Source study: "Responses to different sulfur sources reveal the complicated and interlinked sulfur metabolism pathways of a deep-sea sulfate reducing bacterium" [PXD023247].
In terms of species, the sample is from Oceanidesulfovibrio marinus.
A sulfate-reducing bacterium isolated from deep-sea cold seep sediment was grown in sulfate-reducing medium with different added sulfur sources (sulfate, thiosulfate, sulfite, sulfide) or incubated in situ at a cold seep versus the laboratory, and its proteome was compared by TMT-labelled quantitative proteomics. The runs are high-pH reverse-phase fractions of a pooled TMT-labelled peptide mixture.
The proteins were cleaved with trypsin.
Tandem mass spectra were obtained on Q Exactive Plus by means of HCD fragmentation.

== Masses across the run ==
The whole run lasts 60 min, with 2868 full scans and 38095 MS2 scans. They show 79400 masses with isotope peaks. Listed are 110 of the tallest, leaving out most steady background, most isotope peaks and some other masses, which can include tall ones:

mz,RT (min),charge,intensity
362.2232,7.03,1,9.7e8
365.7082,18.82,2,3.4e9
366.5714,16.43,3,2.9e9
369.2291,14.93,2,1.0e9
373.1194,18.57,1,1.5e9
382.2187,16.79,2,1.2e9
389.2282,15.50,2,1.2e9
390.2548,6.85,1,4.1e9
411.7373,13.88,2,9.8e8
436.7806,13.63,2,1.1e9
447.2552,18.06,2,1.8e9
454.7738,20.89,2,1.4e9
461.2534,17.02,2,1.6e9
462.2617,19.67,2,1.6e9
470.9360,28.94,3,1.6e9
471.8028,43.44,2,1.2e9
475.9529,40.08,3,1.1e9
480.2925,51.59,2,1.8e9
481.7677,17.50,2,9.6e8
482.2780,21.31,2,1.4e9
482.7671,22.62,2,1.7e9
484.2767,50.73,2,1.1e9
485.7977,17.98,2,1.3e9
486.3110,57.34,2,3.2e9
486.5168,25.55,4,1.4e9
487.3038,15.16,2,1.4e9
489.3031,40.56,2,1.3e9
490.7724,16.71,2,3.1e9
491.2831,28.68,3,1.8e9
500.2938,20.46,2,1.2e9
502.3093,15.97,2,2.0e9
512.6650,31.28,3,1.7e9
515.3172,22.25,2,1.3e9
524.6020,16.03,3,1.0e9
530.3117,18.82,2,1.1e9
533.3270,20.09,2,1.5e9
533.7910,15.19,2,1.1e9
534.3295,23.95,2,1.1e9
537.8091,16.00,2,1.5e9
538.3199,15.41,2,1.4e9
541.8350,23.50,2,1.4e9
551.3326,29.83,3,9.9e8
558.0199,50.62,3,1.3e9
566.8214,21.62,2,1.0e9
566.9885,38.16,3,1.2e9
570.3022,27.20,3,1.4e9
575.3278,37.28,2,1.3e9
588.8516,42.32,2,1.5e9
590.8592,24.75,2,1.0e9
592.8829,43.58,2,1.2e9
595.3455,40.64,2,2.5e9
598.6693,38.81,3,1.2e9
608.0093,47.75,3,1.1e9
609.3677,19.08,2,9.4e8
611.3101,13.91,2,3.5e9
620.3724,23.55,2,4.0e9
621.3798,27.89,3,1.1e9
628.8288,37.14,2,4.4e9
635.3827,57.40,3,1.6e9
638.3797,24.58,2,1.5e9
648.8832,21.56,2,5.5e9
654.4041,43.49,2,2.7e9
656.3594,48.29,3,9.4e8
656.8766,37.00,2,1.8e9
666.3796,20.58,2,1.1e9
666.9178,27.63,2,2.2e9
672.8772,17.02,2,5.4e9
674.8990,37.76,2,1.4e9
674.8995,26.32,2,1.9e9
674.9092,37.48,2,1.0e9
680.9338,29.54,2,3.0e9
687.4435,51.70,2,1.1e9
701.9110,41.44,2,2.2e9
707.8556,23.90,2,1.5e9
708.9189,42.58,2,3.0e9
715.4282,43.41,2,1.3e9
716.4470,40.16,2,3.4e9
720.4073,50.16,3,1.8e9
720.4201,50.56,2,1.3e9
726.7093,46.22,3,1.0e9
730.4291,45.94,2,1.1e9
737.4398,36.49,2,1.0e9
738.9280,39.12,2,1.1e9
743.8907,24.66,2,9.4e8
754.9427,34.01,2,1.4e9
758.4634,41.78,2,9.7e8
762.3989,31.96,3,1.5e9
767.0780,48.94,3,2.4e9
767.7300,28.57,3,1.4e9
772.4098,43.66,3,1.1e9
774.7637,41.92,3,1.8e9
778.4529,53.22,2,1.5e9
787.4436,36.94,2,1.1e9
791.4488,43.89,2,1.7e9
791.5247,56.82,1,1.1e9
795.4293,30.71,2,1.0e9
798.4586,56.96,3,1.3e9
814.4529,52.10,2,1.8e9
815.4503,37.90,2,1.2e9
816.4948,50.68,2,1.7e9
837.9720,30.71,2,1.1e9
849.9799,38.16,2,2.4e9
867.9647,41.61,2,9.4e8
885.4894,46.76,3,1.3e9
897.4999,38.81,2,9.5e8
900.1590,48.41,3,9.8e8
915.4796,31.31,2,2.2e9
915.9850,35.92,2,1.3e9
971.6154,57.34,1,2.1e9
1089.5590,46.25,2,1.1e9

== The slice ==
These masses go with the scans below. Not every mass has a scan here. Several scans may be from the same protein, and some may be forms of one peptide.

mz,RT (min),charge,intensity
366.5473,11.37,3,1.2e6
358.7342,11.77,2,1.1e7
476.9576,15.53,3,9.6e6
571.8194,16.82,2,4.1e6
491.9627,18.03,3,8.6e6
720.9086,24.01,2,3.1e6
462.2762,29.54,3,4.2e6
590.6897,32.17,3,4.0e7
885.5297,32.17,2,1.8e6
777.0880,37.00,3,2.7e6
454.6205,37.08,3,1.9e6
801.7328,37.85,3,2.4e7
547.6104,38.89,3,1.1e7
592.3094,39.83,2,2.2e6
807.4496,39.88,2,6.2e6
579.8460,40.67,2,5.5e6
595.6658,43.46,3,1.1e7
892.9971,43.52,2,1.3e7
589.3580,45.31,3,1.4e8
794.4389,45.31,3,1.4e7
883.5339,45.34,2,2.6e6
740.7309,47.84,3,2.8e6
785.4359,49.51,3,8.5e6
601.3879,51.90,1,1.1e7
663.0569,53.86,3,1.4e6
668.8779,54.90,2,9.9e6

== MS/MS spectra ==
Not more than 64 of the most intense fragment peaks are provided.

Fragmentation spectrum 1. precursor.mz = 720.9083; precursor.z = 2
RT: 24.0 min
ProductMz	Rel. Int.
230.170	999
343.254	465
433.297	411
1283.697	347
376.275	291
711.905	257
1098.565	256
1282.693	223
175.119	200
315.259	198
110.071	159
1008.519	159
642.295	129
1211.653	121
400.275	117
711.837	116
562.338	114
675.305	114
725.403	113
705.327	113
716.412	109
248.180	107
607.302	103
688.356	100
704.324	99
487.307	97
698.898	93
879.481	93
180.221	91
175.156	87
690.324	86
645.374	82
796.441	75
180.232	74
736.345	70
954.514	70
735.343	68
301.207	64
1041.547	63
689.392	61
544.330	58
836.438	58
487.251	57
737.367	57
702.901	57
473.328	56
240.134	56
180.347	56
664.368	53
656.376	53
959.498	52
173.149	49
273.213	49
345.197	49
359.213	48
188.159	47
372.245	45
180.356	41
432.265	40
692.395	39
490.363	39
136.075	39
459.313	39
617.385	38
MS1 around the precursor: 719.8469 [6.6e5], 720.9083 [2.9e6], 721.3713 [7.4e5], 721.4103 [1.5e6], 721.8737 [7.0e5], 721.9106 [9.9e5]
Assignments: 376.28 is y1, 433.30 is y2, 562.34 is y3, 725.40 is y4, 796.44 is y5, 954.51 is y7, 1041.55 is y8, 1098.57 is y9, 343.25 is b1, 400.28 is b2, 487.31 is b3, 544.33 is b4, 645.37 is b5, 716.41 is b6, 879.48 is b7, 1008.52 is b8, 315.26 is a1, 459.31 is a3, 617.39 is a5, 711.91 is parent-H2O²⁺, 136.08 is immonium Y, 230.17 is intact tag
Peptide call: [TMT6plex]-LGSGTAYEGK[TMT6plex] (prob. 99%)
Source protein: Polymer-forming cytoskeletal protein (DQK91_04625, A0A6P1ZJQ1)

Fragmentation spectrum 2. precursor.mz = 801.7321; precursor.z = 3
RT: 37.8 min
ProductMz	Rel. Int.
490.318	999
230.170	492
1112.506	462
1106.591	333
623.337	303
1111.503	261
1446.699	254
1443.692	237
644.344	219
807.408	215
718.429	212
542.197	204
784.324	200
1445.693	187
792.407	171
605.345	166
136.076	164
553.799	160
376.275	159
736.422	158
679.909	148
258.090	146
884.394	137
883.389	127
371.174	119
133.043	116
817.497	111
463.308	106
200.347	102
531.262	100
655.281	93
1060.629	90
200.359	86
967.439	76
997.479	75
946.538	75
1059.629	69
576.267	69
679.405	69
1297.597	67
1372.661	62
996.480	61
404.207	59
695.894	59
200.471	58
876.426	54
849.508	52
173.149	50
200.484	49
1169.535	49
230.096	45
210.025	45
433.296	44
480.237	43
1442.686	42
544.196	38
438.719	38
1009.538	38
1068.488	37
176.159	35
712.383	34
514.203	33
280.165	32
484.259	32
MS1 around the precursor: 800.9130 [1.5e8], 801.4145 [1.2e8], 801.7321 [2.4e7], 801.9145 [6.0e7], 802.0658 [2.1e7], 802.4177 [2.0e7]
Assignments: 376.28 is y1, 463.31 is y2, 623.34 is y3, 736.42 is y4, 849.51 is y5, 1009.54 is y6, 1106.59 is y7, 553.80 is y7²⁺, 531.26 is b3, 644.34 is b4, 807.41 is b5, 967.44 is b6, 1068.49 is b7, 1169.54 is b8, 1297.60 is b9, 371.17 is internal PC[Carbamidomethyl]L, 484.26 is internal PC[Carbamidomethyl]LI, 133.04 is immonium C(cam), 136.08 is immonium Y, 230.17 is intact tag
Peptide call: [TMT6plex]-DADIYC[Carbamidomethyl]TTQPC[Carbamidomethyl]LIC[Carbamidomethyl]SK[TMT6plex] (prob. 99%)
Source protein: Cytidine deaminase (DQK91_14840, A0A6P1ZHK3)

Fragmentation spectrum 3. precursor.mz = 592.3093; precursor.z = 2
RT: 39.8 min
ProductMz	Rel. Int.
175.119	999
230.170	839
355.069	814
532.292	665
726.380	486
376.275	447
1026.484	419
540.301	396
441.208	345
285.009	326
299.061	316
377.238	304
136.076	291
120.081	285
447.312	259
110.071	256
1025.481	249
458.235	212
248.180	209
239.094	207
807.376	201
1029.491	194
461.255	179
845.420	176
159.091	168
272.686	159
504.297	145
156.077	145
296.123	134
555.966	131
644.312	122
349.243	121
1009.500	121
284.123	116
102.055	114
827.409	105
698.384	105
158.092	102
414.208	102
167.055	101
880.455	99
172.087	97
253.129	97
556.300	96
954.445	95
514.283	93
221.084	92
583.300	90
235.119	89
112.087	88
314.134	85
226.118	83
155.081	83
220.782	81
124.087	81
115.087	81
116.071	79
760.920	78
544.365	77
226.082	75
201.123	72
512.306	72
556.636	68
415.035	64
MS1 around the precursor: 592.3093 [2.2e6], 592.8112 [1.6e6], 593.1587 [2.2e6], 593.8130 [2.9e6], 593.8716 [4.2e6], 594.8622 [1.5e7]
Assignments: 175.12 is y1, 458.24 is y4, 644.31 is y5, 807.38 is y6, 377.24 is b1, 540.30 is b2, 726.38 is b3, 880.46 is b5, 1009.50 is b6, 158.09 is y1-NH3, 441.21 is y4-NH3, 349.24 is a1, 512.31 is a2, 698.38 is a3, 583.30 is parent-H2O²⁺, 284.12 is internal PGE, 102.06 is immonium E, 112.09 is immonium R-NH3, 120.08 is immonium F, 136.08 is immonium Y, 159.09 is immonium W, 230.17 is intact tag
Peptide call: [TMT6plex]-FYWPGER (prob. 95%)
Source protein: Phytase-like domain-containing protein (E8L03_18070, A0ABX6NKG5)

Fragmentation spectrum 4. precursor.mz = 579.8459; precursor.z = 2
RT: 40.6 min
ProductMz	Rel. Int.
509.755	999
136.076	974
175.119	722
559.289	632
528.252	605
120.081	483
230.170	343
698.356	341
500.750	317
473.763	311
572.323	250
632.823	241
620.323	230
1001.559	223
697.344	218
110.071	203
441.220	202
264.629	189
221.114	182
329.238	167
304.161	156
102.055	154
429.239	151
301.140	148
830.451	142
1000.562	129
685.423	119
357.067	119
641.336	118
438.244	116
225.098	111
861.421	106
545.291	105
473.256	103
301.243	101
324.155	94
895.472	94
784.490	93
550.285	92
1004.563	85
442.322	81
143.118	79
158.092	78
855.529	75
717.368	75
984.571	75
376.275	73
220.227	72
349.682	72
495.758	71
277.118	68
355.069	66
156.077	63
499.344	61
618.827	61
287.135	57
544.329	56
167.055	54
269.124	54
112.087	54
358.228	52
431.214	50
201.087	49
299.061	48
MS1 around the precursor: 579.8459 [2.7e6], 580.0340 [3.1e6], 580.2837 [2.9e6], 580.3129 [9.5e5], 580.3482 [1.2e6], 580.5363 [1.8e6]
Assignments: 175.12 is y1, 304.16 is y2, 717.37 is y6, 830.45 is y7, 329.24 is b1, 442.32 is b2, 499.34 is b3, 685.42 is b4, 784.49 is b5, 855.53 is b6, 984.57 is b7, 158.09 is y1-NH3, 287.14 is y2-NH3, 301.24 is a1, 102.06 is immonium E, 112.09 is immonium R-NH3, 230.17 is intact tag
Peptide call: [TMT6plex]-VLGWVAER (prob. 99%)
Source protein: DUF3473 domain-containing protein (DQK91_12425, A0A6P1ZJR9)

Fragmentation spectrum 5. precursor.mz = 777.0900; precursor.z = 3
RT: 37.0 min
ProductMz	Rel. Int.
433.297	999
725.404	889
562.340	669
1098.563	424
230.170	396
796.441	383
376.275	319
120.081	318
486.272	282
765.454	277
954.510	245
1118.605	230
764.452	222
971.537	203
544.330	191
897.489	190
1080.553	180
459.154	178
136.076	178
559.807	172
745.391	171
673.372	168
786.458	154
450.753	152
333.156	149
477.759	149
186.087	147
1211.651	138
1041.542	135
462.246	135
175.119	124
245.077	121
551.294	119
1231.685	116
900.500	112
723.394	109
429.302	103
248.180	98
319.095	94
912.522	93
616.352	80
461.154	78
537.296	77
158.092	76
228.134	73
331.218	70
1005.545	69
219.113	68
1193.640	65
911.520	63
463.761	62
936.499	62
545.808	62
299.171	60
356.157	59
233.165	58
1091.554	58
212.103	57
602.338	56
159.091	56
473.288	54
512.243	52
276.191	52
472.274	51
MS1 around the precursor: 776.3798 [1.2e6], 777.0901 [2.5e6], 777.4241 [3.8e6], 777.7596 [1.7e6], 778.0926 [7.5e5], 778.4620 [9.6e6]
Relative to scan 1, the neutral mass is about 888.45 Da heavier. Recurring here: that scan's y1, y2, y3, y4, y5, y7, y8 and y9. Shifted by that mass: scan 1's b1 to 1231.69 (b9 here).
Assignments: 376.28 is y1, 433.30 is y2, 562.34 is y3, 725.40 is y4, 796.44 is y5, 897.49 is y6, 954.51 is y7, 477.76 is y7²⁺, 1041.54 is y8, 1098.56 is y9, 1211.65 is y10, 429.30 is b2, 544.33 is b3, 673.37 is b4, 786.46 is b5, 900.50 is b6, 450.75 is b6²⁺, 971.54 is b7, 486.27 is b7²⁺, 1118.61 is b8, 559.81 is b8²⁺, 1231.69 is b9, 616.35 is b9²⁺, 936.50 is y7-H2O, 1080.55 is y9-H2O, 1193.64 is y10-H2O, 551.29 is b8-NH3²⁺, 158.09 is internal NA-CO, 186.09 is internal NA, 219.11 is internal AF, 228.13 is internal IN, 245.08 is internal DE, 299.17 is internal INA, 333.16 is internal NAF, 602.34 is internal K[TMT6plex]DE, 120.08 is immonium F, 136.08 is immonium Y, 230.17 is intact tag
Peptide call: AK[TMT6plex]DEINAFLGSGTAYEGK[TMT6plex] (prob. 95%)
Source protein: Polymer-forming cytoskeletal protein (DQK91_04625, A0A6P1ZJQ1)

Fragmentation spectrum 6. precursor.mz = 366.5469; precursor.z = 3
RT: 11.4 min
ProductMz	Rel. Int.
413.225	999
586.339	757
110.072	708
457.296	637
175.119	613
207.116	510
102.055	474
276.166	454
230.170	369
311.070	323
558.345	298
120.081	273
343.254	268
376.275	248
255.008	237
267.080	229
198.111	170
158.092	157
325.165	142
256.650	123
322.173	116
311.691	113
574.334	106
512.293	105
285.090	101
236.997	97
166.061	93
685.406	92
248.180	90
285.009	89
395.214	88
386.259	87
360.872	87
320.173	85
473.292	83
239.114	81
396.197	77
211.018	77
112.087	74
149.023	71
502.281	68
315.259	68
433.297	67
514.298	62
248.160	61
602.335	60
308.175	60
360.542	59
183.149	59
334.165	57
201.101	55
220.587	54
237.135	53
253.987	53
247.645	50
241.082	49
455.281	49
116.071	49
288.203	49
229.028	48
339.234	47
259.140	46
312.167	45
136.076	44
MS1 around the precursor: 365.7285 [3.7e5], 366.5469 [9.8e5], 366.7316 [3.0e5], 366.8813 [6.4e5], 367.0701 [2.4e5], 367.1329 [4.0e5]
Assignments: 175.12 is y1, 276.17 is y2, 413.23 is y3, 207.12 is y3²⁺, 512.29 is y4, 256.65 is y4²⁺, 343.25 is b1, 457.30 is b2, 586.34 is b3, 685.41 is b4, 158.09 is y1-NH3, 259.14 is y2-NH3, 395.21 is y3-H2O, 396.20 is y3-NH3, 198.11 is y3-H2O²⁺, 247.65 is y4-H2O²⁺, 312.17 is y5-H2O²⁺, 315.26 is a1, 558.35 is a3, 360.54 is parent-H2O³⁺, 360.87 is parent-NH3³⁺, 237.14 is internal VH, 239.11 is internal HT, 102.06 is immonium E, 110.07 is immonium H, 112.09 is immonium R-NH3, 230.17 is intact tag
Peptide call: [TMT6plex]-INEVHTR (prob. 99%)
Source protein: ATP-dependent Clp protease adapter protein ClpS (clpS, A0A6P1ZII0)

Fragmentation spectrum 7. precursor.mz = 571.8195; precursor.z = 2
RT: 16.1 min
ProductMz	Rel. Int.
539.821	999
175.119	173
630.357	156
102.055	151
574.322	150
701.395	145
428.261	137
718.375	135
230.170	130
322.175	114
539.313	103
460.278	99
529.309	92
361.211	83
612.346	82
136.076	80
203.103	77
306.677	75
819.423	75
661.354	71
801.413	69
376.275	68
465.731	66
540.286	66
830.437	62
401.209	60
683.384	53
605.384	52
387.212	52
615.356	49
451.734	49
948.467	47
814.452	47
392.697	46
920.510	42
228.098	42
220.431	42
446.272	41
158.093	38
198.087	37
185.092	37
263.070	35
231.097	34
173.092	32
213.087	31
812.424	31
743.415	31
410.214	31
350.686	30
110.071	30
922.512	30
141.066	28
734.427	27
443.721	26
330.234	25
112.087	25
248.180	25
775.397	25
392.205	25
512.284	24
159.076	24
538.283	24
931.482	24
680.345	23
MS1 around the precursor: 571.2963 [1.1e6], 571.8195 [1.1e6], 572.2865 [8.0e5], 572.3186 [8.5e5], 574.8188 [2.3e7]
Assignments: nothing assigned
Peptide call: not identified

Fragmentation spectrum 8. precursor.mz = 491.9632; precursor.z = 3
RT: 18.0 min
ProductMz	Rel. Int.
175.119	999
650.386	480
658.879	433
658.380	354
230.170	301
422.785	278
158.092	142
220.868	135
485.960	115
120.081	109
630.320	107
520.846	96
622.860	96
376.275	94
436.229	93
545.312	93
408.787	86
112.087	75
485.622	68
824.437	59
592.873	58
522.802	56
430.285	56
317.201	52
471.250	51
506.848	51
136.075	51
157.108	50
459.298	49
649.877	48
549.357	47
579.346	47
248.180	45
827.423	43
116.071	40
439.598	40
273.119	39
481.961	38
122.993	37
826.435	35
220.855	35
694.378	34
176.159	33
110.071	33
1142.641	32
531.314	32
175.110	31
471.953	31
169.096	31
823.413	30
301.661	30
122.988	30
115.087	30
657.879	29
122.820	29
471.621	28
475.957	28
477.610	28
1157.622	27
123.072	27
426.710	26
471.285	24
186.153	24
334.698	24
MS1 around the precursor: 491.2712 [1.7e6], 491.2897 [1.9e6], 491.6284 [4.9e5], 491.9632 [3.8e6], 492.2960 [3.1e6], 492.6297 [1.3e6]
Assignments: 175.12 is y1, 630.32 is y6, 522.80 is y8²⁺, 579.35 is y9²⁺, 317.20 is b1, 430.29 is b2, 422.79 is b4²⁺, 520.85 is b6²⁺, 549.36 is b7²⁺, 592.87 is b8²⁺, 650.39 is b9²⁺, 157.11 is y1-H2O, 158.09 is y1-NH3, 273.12 is y2-NH3, 485.96 is parent-H2O³⁺, 112.09 is immonium R-NH3, 230.17 is intact tag
Peptide call: [TMT6plex]-SLGK[TMT6plex]PVGSDR (prob. 98%)
Source protein: Polyprenyl synthetase family protein (DQK91_11910, A0A6P1ZGW4)

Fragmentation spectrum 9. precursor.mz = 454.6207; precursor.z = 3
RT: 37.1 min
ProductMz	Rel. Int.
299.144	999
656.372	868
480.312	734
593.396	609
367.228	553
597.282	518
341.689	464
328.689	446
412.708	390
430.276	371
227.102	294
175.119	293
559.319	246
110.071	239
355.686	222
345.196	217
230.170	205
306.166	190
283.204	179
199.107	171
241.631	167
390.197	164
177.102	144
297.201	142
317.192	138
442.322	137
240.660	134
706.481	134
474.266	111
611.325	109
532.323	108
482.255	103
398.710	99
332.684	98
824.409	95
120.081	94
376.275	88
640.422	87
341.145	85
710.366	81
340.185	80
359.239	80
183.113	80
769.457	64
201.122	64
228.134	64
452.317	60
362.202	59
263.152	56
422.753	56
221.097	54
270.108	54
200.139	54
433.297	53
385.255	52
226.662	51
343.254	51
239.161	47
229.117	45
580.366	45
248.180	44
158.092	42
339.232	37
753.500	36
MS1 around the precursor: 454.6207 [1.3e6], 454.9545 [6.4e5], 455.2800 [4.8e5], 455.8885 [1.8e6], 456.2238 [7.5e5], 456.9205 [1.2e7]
Assignments: 175.12 is y1, 317.19 is y3, 430.28 is y4, 559.32 is y5, 656.37 is y6, 328.69 is y6²⁺, 769.46 is y7, 367.23 is b1, 480.31 is b2, 240.66 is b2²⁺, 593.40 is b3, 297.20 is b3²⁺, 706.48 is b4, 158.09 is y1-NH3, 339.23 is a1, 452.32 is a2, 199.11 is internal PE-CO, 227.10 is internal PE, 340.19 is internal LPE, 110.07 is immonium H, 230.17 is intact tag
Peptide call: [TMT6plex]-HILLPEIAAR (prob. 99%)
Source protein: histidine kinase (DQK91_21135, A0A6P1ZBE5)

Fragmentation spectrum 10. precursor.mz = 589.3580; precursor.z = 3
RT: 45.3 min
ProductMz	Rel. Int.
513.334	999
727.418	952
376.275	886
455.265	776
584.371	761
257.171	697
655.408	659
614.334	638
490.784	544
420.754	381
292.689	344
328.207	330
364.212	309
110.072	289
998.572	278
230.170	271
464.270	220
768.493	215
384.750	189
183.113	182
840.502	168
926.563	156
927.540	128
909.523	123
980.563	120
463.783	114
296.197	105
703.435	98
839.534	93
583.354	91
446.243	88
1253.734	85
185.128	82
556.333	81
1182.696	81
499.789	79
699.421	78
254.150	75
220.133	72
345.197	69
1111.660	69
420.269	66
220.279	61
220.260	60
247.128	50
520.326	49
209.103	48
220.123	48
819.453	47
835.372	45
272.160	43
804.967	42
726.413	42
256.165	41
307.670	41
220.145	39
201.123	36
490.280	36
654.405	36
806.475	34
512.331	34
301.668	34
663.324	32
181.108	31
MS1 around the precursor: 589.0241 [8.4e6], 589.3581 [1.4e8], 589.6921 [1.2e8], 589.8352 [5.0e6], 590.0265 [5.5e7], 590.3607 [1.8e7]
Assignments: 376.28 is y1, 513.33 is y2, 257.17 is y2²⁺, 584.37 is y3, 292.69 is y3²⁺, 655.41 is y4, 328.21 is y4²⁺, 768.49 is y5, 384.75 is y5²⁺, 839.53 is y6, 420.27 is y6²⁺, 926.56 is y7, 463.78 is y7²⁺, 520.33 is y8²⁺, 345.20 is b1, 446.24 is b2, 614.33 is b4, 727.42 is b5, 840.50 is b6, 927.54 is b7, 998.57 is b8, 1111.66 is b9, 1182.70 is b10, 1253.73 is b11, 909.52 is b7-H2O, 980.56 is b8-H2O, 699.42 is a5, 583.35 is parent-H2O³⁺, 181.11 is internal AH-CO, 183.11 is internal LS-H2O, 185.13 is internal AL, 201.12 is internal LS, 209.10 is internal AH, 254.15 is internal LSA-H2O, 256.17 is internal ALA, 272.16 is internal LSA, 110.07 is immonium H, 230.17 is intact tag
Peptide call: [TMT6plex]-DTPALLSALAAHK[TMT6plex] (prob. 99%)
Source protein: Aminotransferase class V-fold PLP-dependent enzyme (E8L03_05580, A0ABX6NCW0)

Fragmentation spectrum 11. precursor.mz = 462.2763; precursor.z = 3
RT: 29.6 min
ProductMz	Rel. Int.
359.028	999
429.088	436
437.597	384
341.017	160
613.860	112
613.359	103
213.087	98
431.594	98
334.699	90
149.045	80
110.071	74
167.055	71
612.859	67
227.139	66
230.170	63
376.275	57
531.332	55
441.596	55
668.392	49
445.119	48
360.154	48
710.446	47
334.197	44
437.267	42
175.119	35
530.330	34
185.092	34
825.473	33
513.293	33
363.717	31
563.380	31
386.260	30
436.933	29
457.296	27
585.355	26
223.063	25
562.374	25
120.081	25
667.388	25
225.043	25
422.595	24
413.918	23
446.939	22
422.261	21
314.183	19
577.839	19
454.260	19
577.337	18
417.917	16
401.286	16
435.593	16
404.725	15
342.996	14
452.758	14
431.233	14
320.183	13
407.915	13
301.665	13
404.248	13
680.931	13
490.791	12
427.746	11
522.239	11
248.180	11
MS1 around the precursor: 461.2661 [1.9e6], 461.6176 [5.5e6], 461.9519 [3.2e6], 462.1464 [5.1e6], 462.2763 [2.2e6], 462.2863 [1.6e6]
Assignments: nothing assigned
Peptide call: unidentified

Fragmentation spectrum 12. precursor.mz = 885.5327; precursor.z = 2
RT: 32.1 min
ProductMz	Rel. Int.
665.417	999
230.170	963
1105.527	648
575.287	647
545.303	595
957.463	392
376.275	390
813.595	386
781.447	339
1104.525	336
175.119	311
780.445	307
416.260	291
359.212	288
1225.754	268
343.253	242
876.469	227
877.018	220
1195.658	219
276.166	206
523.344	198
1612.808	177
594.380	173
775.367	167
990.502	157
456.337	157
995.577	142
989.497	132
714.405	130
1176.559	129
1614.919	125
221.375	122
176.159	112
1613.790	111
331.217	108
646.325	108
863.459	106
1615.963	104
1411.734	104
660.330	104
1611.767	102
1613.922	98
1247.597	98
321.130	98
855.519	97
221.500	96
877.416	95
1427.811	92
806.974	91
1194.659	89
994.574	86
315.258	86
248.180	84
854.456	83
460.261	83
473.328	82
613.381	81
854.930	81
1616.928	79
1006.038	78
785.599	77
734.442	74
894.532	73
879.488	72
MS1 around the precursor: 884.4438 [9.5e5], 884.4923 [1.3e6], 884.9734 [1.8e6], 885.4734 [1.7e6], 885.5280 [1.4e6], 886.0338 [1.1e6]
Assignments: 175.12 is y1, 416.26 is y4, 545.30 is y5, 660.33 is y6, 957.46 is y9, 1427.81 is y11, 714.41 is y11²⁺, 343.25 is b1, 456.34 is b2, 813.60 is b3, 1225.75 is b7, 613.38 is b7²⁺, 734.44 is b9²⁺, 315.26 is a1, 785.60 is a3, 877.02 is parent-NH3²⁺, 230.17 is intact tag
Peptide call: [TMT6plex]-LLK[TMT6plex]PAEDEIGAR (prob. 99%)
Source protein: Phytase-like domain-containing protein (E8L03_18070, A0ABX6NKG5)

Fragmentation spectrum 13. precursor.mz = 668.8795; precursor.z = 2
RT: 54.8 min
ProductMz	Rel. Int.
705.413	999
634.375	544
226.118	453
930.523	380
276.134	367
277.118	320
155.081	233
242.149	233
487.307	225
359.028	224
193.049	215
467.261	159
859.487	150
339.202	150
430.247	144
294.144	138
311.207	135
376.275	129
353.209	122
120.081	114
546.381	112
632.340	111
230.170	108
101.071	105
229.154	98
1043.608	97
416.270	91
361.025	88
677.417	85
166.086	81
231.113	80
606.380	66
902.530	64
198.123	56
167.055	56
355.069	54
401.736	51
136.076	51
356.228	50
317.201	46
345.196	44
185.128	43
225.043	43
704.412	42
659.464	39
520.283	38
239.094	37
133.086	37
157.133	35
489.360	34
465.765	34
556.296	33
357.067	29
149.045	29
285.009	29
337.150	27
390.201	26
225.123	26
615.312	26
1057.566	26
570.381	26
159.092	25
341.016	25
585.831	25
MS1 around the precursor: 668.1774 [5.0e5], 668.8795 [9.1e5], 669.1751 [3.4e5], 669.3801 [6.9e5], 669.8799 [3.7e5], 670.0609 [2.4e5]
Assignments: 166.09 is y1, 294.14 is y2, 632.34 is y6, 317.20 is b1, 416.27 is b2, 487.31 is b3, 634.38 is b4, 705.41 is b5, 859.49 is b7, 930.52 is b8, 1043.61 is b9, 276.13 is y2-H2O, 277.12 is y2-NH3, 390.20 is y3-NH3, 615.31 is y6-NH3, 606.38 is a4, 677.42 is a5, 902.53 is a8, 155.08 is internal PG, 157.13 is internal AL-CO, 185.13 is internal AL, 226.12 is internal APG, 242.15 is internal LQ, 339.20 is internal PGAL, 467.26 is internal PGALQ, 101.07 is immonium Q, 120.08 is immonium F, 230.17 is intact tag
Peptide call: [TMT6plex]-SVAFAPGALQF (prob. 99%)
Source protein: DNA polymerase III subunit delta (E8L03_06665, A0ABX6NDE8)

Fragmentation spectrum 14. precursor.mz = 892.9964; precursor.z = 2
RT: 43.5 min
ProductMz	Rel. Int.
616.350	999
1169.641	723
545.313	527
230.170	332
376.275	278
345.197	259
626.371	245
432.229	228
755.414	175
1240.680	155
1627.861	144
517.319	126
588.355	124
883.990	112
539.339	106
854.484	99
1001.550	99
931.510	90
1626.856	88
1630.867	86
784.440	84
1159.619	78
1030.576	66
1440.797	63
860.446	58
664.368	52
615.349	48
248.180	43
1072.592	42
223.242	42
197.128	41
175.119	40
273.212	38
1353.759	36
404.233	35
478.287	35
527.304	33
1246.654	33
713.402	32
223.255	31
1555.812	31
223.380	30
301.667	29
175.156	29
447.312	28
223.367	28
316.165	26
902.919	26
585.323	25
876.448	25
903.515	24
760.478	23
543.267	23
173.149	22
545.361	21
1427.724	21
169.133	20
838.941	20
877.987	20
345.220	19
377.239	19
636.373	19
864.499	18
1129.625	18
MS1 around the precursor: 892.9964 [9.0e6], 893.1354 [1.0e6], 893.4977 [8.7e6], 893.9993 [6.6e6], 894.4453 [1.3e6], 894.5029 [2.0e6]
Assignments: 376.28 is y1, 539.34 is y2, 626.37 is y3, 755.41 is y4, 854.48 is y5, 1001.55 is y6, 1072.59 is y7, 1169.64 is y8, 585.32 is y8²⁺, 1240.68 is y9, 1353.76 is y10, 1440.80 is y11, 345.20 is b1, 432.23 is b2, 545.31 is b3, 616.35 is b4, 713.40 is b5, 784.44 is b6, 931.51 is b7, 1030.58 is b8, 1159.62 is b9, 1246.65 is b10, 527.30 is b3-H2O, 404.23 is a2, 517.32 is a3, 588.36 is a4, 903.52 is a7, 883.99 is parent-H2O²⁺, 316.17 is internal PAF, 230.17 is intact tag
Peptide call: [TMT6plex]-DSLAPAFVESYK[TMT6plex] (prob. 99%)
Source protein: Uncharacterized protein (DQK91_20850, A0A6P1ZBG6)

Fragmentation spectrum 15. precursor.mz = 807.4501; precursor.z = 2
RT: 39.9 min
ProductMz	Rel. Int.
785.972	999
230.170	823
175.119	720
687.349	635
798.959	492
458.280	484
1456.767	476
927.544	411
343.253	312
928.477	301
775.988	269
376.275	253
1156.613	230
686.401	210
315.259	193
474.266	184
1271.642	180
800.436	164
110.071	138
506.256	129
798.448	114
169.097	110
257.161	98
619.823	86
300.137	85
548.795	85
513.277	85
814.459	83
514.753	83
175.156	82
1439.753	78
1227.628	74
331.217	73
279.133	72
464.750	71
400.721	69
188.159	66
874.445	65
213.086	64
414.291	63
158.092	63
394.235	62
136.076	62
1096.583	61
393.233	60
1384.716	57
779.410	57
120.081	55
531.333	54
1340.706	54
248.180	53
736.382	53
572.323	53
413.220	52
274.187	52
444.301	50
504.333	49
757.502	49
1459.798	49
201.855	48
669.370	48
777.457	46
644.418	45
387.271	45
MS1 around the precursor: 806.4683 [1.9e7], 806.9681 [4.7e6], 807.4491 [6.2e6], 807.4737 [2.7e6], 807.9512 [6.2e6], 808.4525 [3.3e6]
Assignments: 175.12 is y1, 274.19 is y2, 387.27 is y3, 686.40 is y6, 814.46 is y7, 927.54 is y8, 1156.61 is y10, 1271.64 is y11, 343.25 is b1, 458.28 is b2, 572.32 is b3, 687.35 is b4, 800.44 is b5, 1096.58 is b8, 1227.63 is b9, 1340.71 is b10, 158.09 is y1-NH3, 257.16 is y2-NH3, 669.37 is y6-NH3, 513.28 is y9-NH3²⁺, 315.26 is a1, 798.45 is parent-H2O²⁺, 169.10 is internal PA, 300.14 is internal PAM, 413.22 is internal PAMI, 230.17 is intact tag
Peptide call: [TMT6plex]-IDNDIQPAMIVR (prob. 99%)
Source protein: FlxA-like protein (DQK91_14185, A0A6P1ZFK9)

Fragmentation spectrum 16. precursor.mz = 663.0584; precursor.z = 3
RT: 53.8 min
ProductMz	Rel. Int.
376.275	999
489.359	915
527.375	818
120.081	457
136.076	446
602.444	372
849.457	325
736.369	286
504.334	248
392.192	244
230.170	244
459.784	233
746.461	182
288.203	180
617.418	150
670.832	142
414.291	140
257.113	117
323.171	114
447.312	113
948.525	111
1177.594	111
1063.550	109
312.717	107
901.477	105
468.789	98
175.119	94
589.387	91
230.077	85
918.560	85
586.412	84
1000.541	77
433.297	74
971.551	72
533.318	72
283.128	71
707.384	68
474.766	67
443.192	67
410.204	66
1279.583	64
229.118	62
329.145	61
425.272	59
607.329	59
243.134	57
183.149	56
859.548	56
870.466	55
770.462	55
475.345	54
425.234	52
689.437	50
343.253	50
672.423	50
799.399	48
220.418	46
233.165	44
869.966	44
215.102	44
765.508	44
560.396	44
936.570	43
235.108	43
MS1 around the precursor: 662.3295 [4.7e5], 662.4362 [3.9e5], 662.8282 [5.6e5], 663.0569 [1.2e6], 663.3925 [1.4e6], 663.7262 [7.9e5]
Assignments: nothing assigned
Peptide call: unknown

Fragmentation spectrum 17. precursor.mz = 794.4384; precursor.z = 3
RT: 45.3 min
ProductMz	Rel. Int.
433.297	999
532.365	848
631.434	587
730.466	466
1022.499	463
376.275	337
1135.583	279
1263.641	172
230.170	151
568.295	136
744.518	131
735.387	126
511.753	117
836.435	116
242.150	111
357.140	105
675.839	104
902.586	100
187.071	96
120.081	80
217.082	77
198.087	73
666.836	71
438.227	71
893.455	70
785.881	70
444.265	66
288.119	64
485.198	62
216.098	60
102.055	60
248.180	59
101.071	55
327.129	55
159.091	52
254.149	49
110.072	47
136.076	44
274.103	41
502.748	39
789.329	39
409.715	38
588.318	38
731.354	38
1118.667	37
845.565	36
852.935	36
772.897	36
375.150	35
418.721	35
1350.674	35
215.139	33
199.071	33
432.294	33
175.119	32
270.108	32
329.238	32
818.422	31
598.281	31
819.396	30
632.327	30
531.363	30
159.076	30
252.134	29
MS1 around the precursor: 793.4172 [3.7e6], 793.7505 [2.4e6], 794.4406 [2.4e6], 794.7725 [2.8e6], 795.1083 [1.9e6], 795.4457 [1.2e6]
Assignments: 376.28 is y1, 433.30 is y2, 532.37 is y3, 631.43 is y4, 744.52 is y5, 845.57 is y6, 902.59 is y7, 1118.67 is y9, 329.24 is b1, 444.27 is b2, 588.32 is b4, 735.39 is b5, 836.44 is b6, 893.46 is b7, 1022.50 is b8, 1135.58 is b9, 1263.64 is b10, 1350.67 is b11, 818.42 is b6-H2O, 159.08 is internal TG, 187.07 is internal GE, 198.09 is internal QS-H2O, 199.07 is internal SE-H2O, 215.14 is internal TL, 216.10 is internal QS, 217.08 is internal SE, 242.15 is internal IQ, 270.11 is internal TGE-H2O, 274.10 is internal SEG, 288.12 is internal TGE, 375.15 is internal SEGT, 101.07 is immonium Q, 102.06 is immonium E, 120.08 is immonium F, 230.17 is intact tag
Peptide call: [TMT6plex]-VDGSFTGEIQSEGTLVVGK[TMT6plex] (prob. 99%)
Source protein: Polymer-forming cytoskeletal protein (DQK91_04625, A0A6P1ZJQ1)

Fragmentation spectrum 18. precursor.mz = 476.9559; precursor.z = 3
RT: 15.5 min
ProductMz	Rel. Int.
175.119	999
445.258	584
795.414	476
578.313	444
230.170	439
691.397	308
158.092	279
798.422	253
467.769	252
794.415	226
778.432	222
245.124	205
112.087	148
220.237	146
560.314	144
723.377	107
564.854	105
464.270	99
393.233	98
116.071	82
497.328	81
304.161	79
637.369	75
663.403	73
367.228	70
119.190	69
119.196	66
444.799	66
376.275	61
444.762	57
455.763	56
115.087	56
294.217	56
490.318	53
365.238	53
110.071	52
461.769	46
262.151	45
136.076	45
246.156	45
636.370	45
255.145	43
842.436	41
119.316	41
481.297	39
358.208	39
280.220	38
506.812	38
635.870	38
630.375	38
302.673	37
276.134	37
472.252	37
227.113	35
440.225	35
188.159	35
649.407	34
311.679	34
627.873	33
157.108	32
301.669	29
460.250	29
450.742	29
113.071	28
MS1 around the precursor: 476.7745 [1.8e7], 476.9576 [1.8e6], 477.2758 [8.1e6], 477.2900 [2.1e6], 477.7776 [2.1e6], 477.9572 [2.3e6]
Assignments: 175.12 is y1, 304.16 is y2, 842.44 is y7, 294.22 is b1²⁺, 506.81 is b5²⁺, 627.87 is b7²⁺, 157.11 is y1-H2O, 158.09 is y1-NH3, 112.09 is immonium R-NH3, 230.17 is intact tag
Peptide call: [TMT6plex]-K[TMT6plex]PEQALER (prob. 25%)
Source protein: DNA polymerase III subunit delta (E8L03_06665, A0ABX6NDE8), if the peptide is right

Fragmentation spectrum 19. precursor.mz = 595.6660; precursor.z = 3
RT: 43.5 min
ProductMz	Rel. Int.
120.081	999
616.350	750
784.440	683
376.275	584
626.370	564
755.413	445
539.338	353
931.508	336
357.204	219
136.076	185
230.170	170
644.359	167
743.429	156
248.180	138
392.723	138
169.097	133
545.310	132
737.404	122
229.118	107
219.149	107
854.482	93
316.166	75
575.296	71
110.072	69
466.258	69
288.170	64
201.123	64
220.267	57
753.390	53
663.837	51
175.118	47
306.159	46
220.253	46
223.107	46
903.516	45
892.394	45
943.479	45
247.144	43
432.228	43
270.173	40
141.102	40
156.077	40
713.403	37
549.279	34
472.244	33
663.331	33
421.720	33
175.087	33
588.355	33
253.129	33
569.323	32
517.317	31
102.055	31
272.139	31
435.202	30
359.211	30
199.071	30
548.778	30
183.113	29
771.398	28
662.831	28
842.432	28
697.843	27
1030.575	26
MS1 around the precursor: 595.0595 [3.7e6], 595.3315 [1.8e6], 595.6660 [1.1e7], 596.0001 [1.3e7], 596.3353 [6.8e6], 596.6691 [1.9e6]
Same neutral mass as scan 14, in a different charge state and at about the same time. Recurring here: scan 14's b6, b7, b8, y1, y2, y3, y4 and y5.
Assignments: 376.28 is y1, 539.34 is y2, 270.17 is y2²⁺, 626.37 is y3, 755.41 is y4, 854.48 is y5, 432.23 is b2, 545.31 is b3, 616.35 is b4, 713.40 is b5, 784.44 is b6, 931.51 is b7, 1030.58 is b8, 737.40 is y4-H2O, 517.32 is a3, 588.36 is a4, 903.52 is a7, 141.10 is internal AP-CO, 169.10 is internal AP, 183.11 is internal SL-H2O, 201.12 is internal SL, 219.15 is internal FV-CO, 229.12 is internal VE, 247.14 is internal FV, 316.17 is internal PAF, 102.06 is immonium E, 120.08 is immonium F, 136.08 is immonium Y, 230.17 is intact tag
Peptide call: [TMT6plex]-DSLAPAFVESYK[TMT6plex] (prob. 99%)
Source protein: Uncharacterized protein (DQK91_20850, A0A6P1ZBG6)

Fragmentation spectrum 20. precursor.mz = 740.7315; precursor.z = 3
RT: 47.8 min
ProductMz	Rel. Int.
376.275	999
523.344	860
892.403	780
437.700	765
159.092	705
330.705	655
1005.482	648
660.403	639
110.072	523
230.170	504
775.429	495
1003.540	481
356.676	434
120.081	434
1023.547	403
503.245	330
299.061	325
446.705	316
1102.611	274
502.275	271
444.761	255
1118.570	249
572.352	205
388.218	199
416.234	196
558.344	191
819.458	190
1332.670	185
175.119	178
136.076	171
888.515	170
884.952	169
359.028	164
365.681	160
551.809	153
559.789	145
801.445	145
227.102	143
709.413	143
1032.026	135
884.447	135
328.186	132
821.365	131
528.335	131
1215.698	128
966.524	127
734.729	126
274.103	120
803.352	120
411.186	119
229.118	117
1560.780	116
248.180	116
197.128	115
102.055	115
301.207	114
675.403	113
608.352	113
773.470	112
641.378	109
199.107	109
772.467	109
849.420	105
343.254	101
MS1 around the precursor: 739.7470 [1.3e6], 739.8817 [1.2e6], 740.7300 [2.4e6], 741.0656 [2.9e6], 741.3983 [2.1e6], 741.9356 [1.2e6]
Assignments: 376.28 is y1, 523.34 is y2, 660.40 is y3, 330.71 is y3²⁺, 775.43 is y4, 388.22 is y4²⁺, 888.52 is y5, 444.76 is y5²⁺, 1003.54 is y6, 502.28 is y6²⁺, 1102.61 is y7, 551.81 is y7²⁺, 1215.70 is y8, 608.35 is y8²⁺, 301.21 is b1, 416.23 is b2, 821.37 is b6, 892.40 is b7, 1005.48 is b8, 1118.57 is b9, 1332.67 is b11, 1560.78 is b13, 849.42 is b14²⁺, 803.35 is b6-H2O, 734.73 is parent-H2O³⁺, 229.12 is internal DI, 274.10 is internal DAS, 328.19 is internal LVD, 110.07 is immonium H, 120.08 is immonium F, 230.17 is intact tag
Peptide call: [TMT6plex]-ADASC[Carbamidomethyl]SALLVDIDHFK[TMT6plex] (prob. 99%)
Source protein: diguanylate cyclase (E8L03_10610, A0ABX6NFI1)

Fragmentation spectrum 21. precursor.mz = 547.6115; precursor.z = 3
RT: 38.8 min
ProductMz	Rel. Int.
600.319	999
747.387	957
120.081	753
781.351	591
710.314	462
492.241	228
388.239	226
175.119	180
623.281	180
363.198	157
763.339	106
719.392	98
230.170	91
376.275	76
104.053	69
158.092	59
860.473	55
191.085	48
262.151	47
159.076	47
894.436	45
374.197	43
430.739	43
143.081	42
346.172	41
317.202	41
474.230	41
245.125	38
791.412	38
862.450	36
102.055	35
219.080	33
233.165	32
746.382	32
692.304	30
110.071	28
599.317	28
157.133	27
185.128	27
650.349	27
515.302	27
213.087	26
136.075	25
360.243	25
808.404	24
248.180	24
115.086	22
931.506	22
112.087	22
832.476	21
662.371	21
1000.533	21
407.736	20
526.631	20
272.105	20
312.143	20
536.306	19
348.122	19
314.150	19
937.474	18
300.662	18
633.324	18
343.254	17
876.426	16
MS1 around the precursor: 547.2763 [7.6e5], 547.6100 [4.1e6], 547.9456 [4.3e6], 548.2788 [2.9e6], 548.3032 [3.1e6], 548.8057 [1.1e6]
Assignments: 175.12 is y1, 262.15 is y2, 363.20 is y3, 492.24 is y4, 623.28 is y5, 312.14 is y5²⁺, 710.31 is y6, 781.35 is y7, 894.44 is y8, 317.20 is b1, 388.24 is b2, 600.32 is b4, 747.39 is b5, 860.47 is b6, 931.51 is b7, 158.09 is y1-NH3, 245.13 is y2-NH3, 346.17 is y3-NH3, 474.23 is y4-H2O, 692.30 is y6-H2O, 763.34 is y7-H2O, 876.43 is y8-H2O, 1000.53 is b8-H2O, 360.24 is a2, 719.39 is a5, 832.48 is a6, 157.13 is internal IA-CO, 159.08 is internal AS, 185.13 is internal IA, 191.09 is internal SM-CO, 213.09 is internal PD, 219.08 is internal SM, 348.12 is internal SME, 102.06 is immonium E, 104.05 is immonium M, 112.09 is immonium R-NH3, 120.08 is immonium F, 230.17 is intact tag
Peptide call: [TMT6plex]-SAPDFIASMETSR (prob. 99%)
Source protein: Aminotransferase class V-fold PLP-dependent enzyme (E8L03_05580, A0ABX6NCW0)

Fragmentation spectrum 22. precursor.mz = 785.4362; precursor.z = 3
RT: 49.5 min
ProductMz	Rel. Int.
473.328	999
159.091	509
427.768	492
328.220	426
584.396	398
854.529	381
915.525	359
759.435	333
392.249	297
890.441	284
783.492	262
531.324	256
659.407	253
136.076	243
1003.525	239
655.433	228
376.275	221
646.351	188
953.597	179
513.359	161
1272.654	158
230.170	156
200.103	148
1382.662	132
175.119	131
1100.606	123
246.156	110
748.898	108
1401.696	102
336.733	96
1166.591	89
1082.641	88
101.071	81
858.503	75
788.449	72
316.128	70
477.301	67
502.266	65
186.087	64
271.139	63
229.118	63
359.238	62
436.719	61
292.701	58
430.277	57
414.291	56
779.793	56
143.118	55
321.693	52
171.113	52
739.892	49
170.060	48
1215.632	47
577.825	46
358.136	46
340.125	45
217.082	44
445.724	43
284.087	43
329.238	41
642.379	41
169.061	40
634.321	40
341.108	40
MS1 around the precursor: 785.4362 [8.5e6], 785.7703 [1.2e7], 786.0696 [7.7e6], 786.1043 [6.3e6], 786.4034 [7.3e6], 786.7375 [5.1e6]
Assignments: 175.12 is y1, 246.16 is y2, 359.24 is y3, 430.28 is y4, 531.32 is y5, 646.35 is y6, 759.44 is y7, 858.50 is y8, 915.53 is y9, 1100.61 is y11, 1215.63 is y12, 1272.65 is y13, 1401.70 is y14, 414.29 is b2, 513.36 is b3, 584.40 is b4, 655.43 is b5, 783.49 is b6, 854.53 is b7, 953.60 is b8, 1082.64 is b9, 271.14 is internal AAQ, 358.14 is internal GDGQ, 101.07 is immonium Q, 230.17 is intact tag
Peptide call: [TMT6plex]-LAVAAQAVEGDGQGVIDTALAR (prob. 99%)
Source protein: DNA polymerase III subunit delta (E8L03_06665, A0ABX6NDE8)

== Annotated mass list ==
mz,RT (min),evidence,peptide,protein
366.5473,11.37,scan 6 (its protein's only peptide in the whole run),[TMT6plex]-INEVHTR,clpS (rests on one peptide)
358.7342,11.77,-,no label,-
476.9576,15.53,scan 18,[TMT6plex]-K[TMT6plex]PEQALER (only a guess),"DNA polymerase III subunit delta (A0ABX6NDE8), if the peptide is right"
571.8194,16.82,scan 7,no label,-
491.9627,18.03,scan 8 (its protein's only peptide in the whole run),[TMT6plex]-SLGK[TMT6plex]PVGSDR,Polyprenyl synthetase family protein (A0A6P1ZGW4) (rests on one peptide)
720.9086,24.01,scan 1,[TMT6plex]-LGSGTAYEGK[TMT6plex],Polymer-forming cytoskeletal protein (A0A6P1ZJQ1)
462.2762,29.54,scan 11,no label,-
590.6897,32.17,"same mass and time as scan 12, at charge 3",[TMT6plex]-LLK[TMT6plex]PAEDEIGAR,Phytase-like domain-containing protein (A0ABX6NKG5)
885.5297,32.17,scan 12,[TMT6plex]-LLK[TMT6plex]PAEDEIGAR,Phytase-like domain-containing protein (A0ABX6NKG5)
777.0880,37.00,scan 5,AK[TMT6plex]DEINAFLGSGTAYEGK[TMT6plex],Polymer-forming cytoskeletal protein (A0A6P1ZJQ1)
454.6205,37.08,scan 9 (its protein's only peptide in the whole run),[TMT6plex]-HILLPEIAAR,histidine kinase (A0A6P1ZBE5) (rests on one peptide)
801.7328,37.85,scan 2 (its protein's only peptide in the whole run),[TMT6plex]-DADIYC[Carbamidomethyl]TTQPC[Carbamidomethyl]LIC[Carbamidomethyl]SK[TMT6plex],Cytidine deaminase (A0A6P1ZHK3) (rests on one peptide)
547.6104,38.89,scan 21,[TMT6plex]-SAPDFIASMETSR,Aminotransferase class V-fold PLP-dependent enzyme (A0ABX6NCW0)
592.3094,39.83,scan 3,[TMT6plex]-FYWPGER,Phytase-like domain-containing protein (A0ABX6NKG5)
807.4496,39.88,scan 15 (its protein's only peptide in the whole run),[TMT6plex]-IDNDIQPAMIVR,FlxA-like protein (A0A6P1ZFK9) (rests on one peptide)
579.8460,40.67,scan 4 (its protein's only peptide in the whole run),[TMT6plex]-VLGWVAER,DUF3473 domain-containing protein (A0A6P1ZJR9) (rests on one peptide)
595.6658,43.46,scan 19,[TMT6plex]-DSLAPAFVESYK[TMT6plex],Uncharacterized protein (A0A6P1ZBG6)
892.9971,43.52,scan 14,[TMT6plex]-DSLAPAFVESYK[TMT6plex],Uncharacterized protein (A0A6P1ZBG6)
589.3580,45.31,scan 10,[TMT6plex]-DTPALLSALAAHK[TMT6plex],Aminotransferase class V-fold PLP-dependent enzyme (A0ABX6NCW0)
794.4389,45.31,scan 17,[TMT6plex]-VDGSFTGEIQSEGTLVVGK[TMT6plex],Polymer-forming cytoskeletal protein (A0A6P1ZJQ1)
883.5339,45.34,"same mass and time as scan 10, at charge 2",[TMT6plex]-DTPALLSALAAHK[TMT6plex],Aminotransferase class V-fold PLP-dependent enzyme (A0ABX6NCW0)
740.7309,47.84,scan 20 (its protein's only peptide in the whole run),[TMT6plex]-ADASC[Carbamidomethyl]SALLVDIDHFK[TMT6plex],diguanylate cyclase (A0ABX6NFI1) (rests on one peptide)
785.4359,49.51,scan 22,[TMT6plex]-LAVAAQAVEGDGQGVIDTALAR,DNA polymerase III subunit delta (A0ABX6NDE8)
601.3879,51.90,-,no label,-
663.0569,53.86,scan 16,no label,-
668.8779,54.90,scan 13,[TMT6plex]-SVAFAPGALQF,DNA polymerase III subunit delta (A0ABX6NDE8)

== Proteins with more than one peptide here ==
- Scans 1, 5 and 17: 3 peptides of Polymer-forming cytoskeletal protein (DQK91_04625, A0A6P1ZJQ1). These scans cover residues 2-19 and 28-46 of its 145 residues.
- Scans 3 and 12: 2 peptides of Phytase-like domain-containing protein (E8L03_18070, A0ABX6NKG5). These scans cover residues 255-261 and 263-274 of its 375 residues.
- Scans 10 and 21: 2 peptides of Aminotransferase class V-fold PLP-dependent enzyme (E8L03_05580, A0ABX6NCW0). These scans cover residues 48-60 and 334-346 of its 381 residues.
- Scans 13 and 22: 2 peptides of DNA polymerase III subunit delta (E8L03_06665, A0ABX6NDE8). These scans cover residues 178-188 and 207-228 of its 378 residues. Scan 18 may belong here too.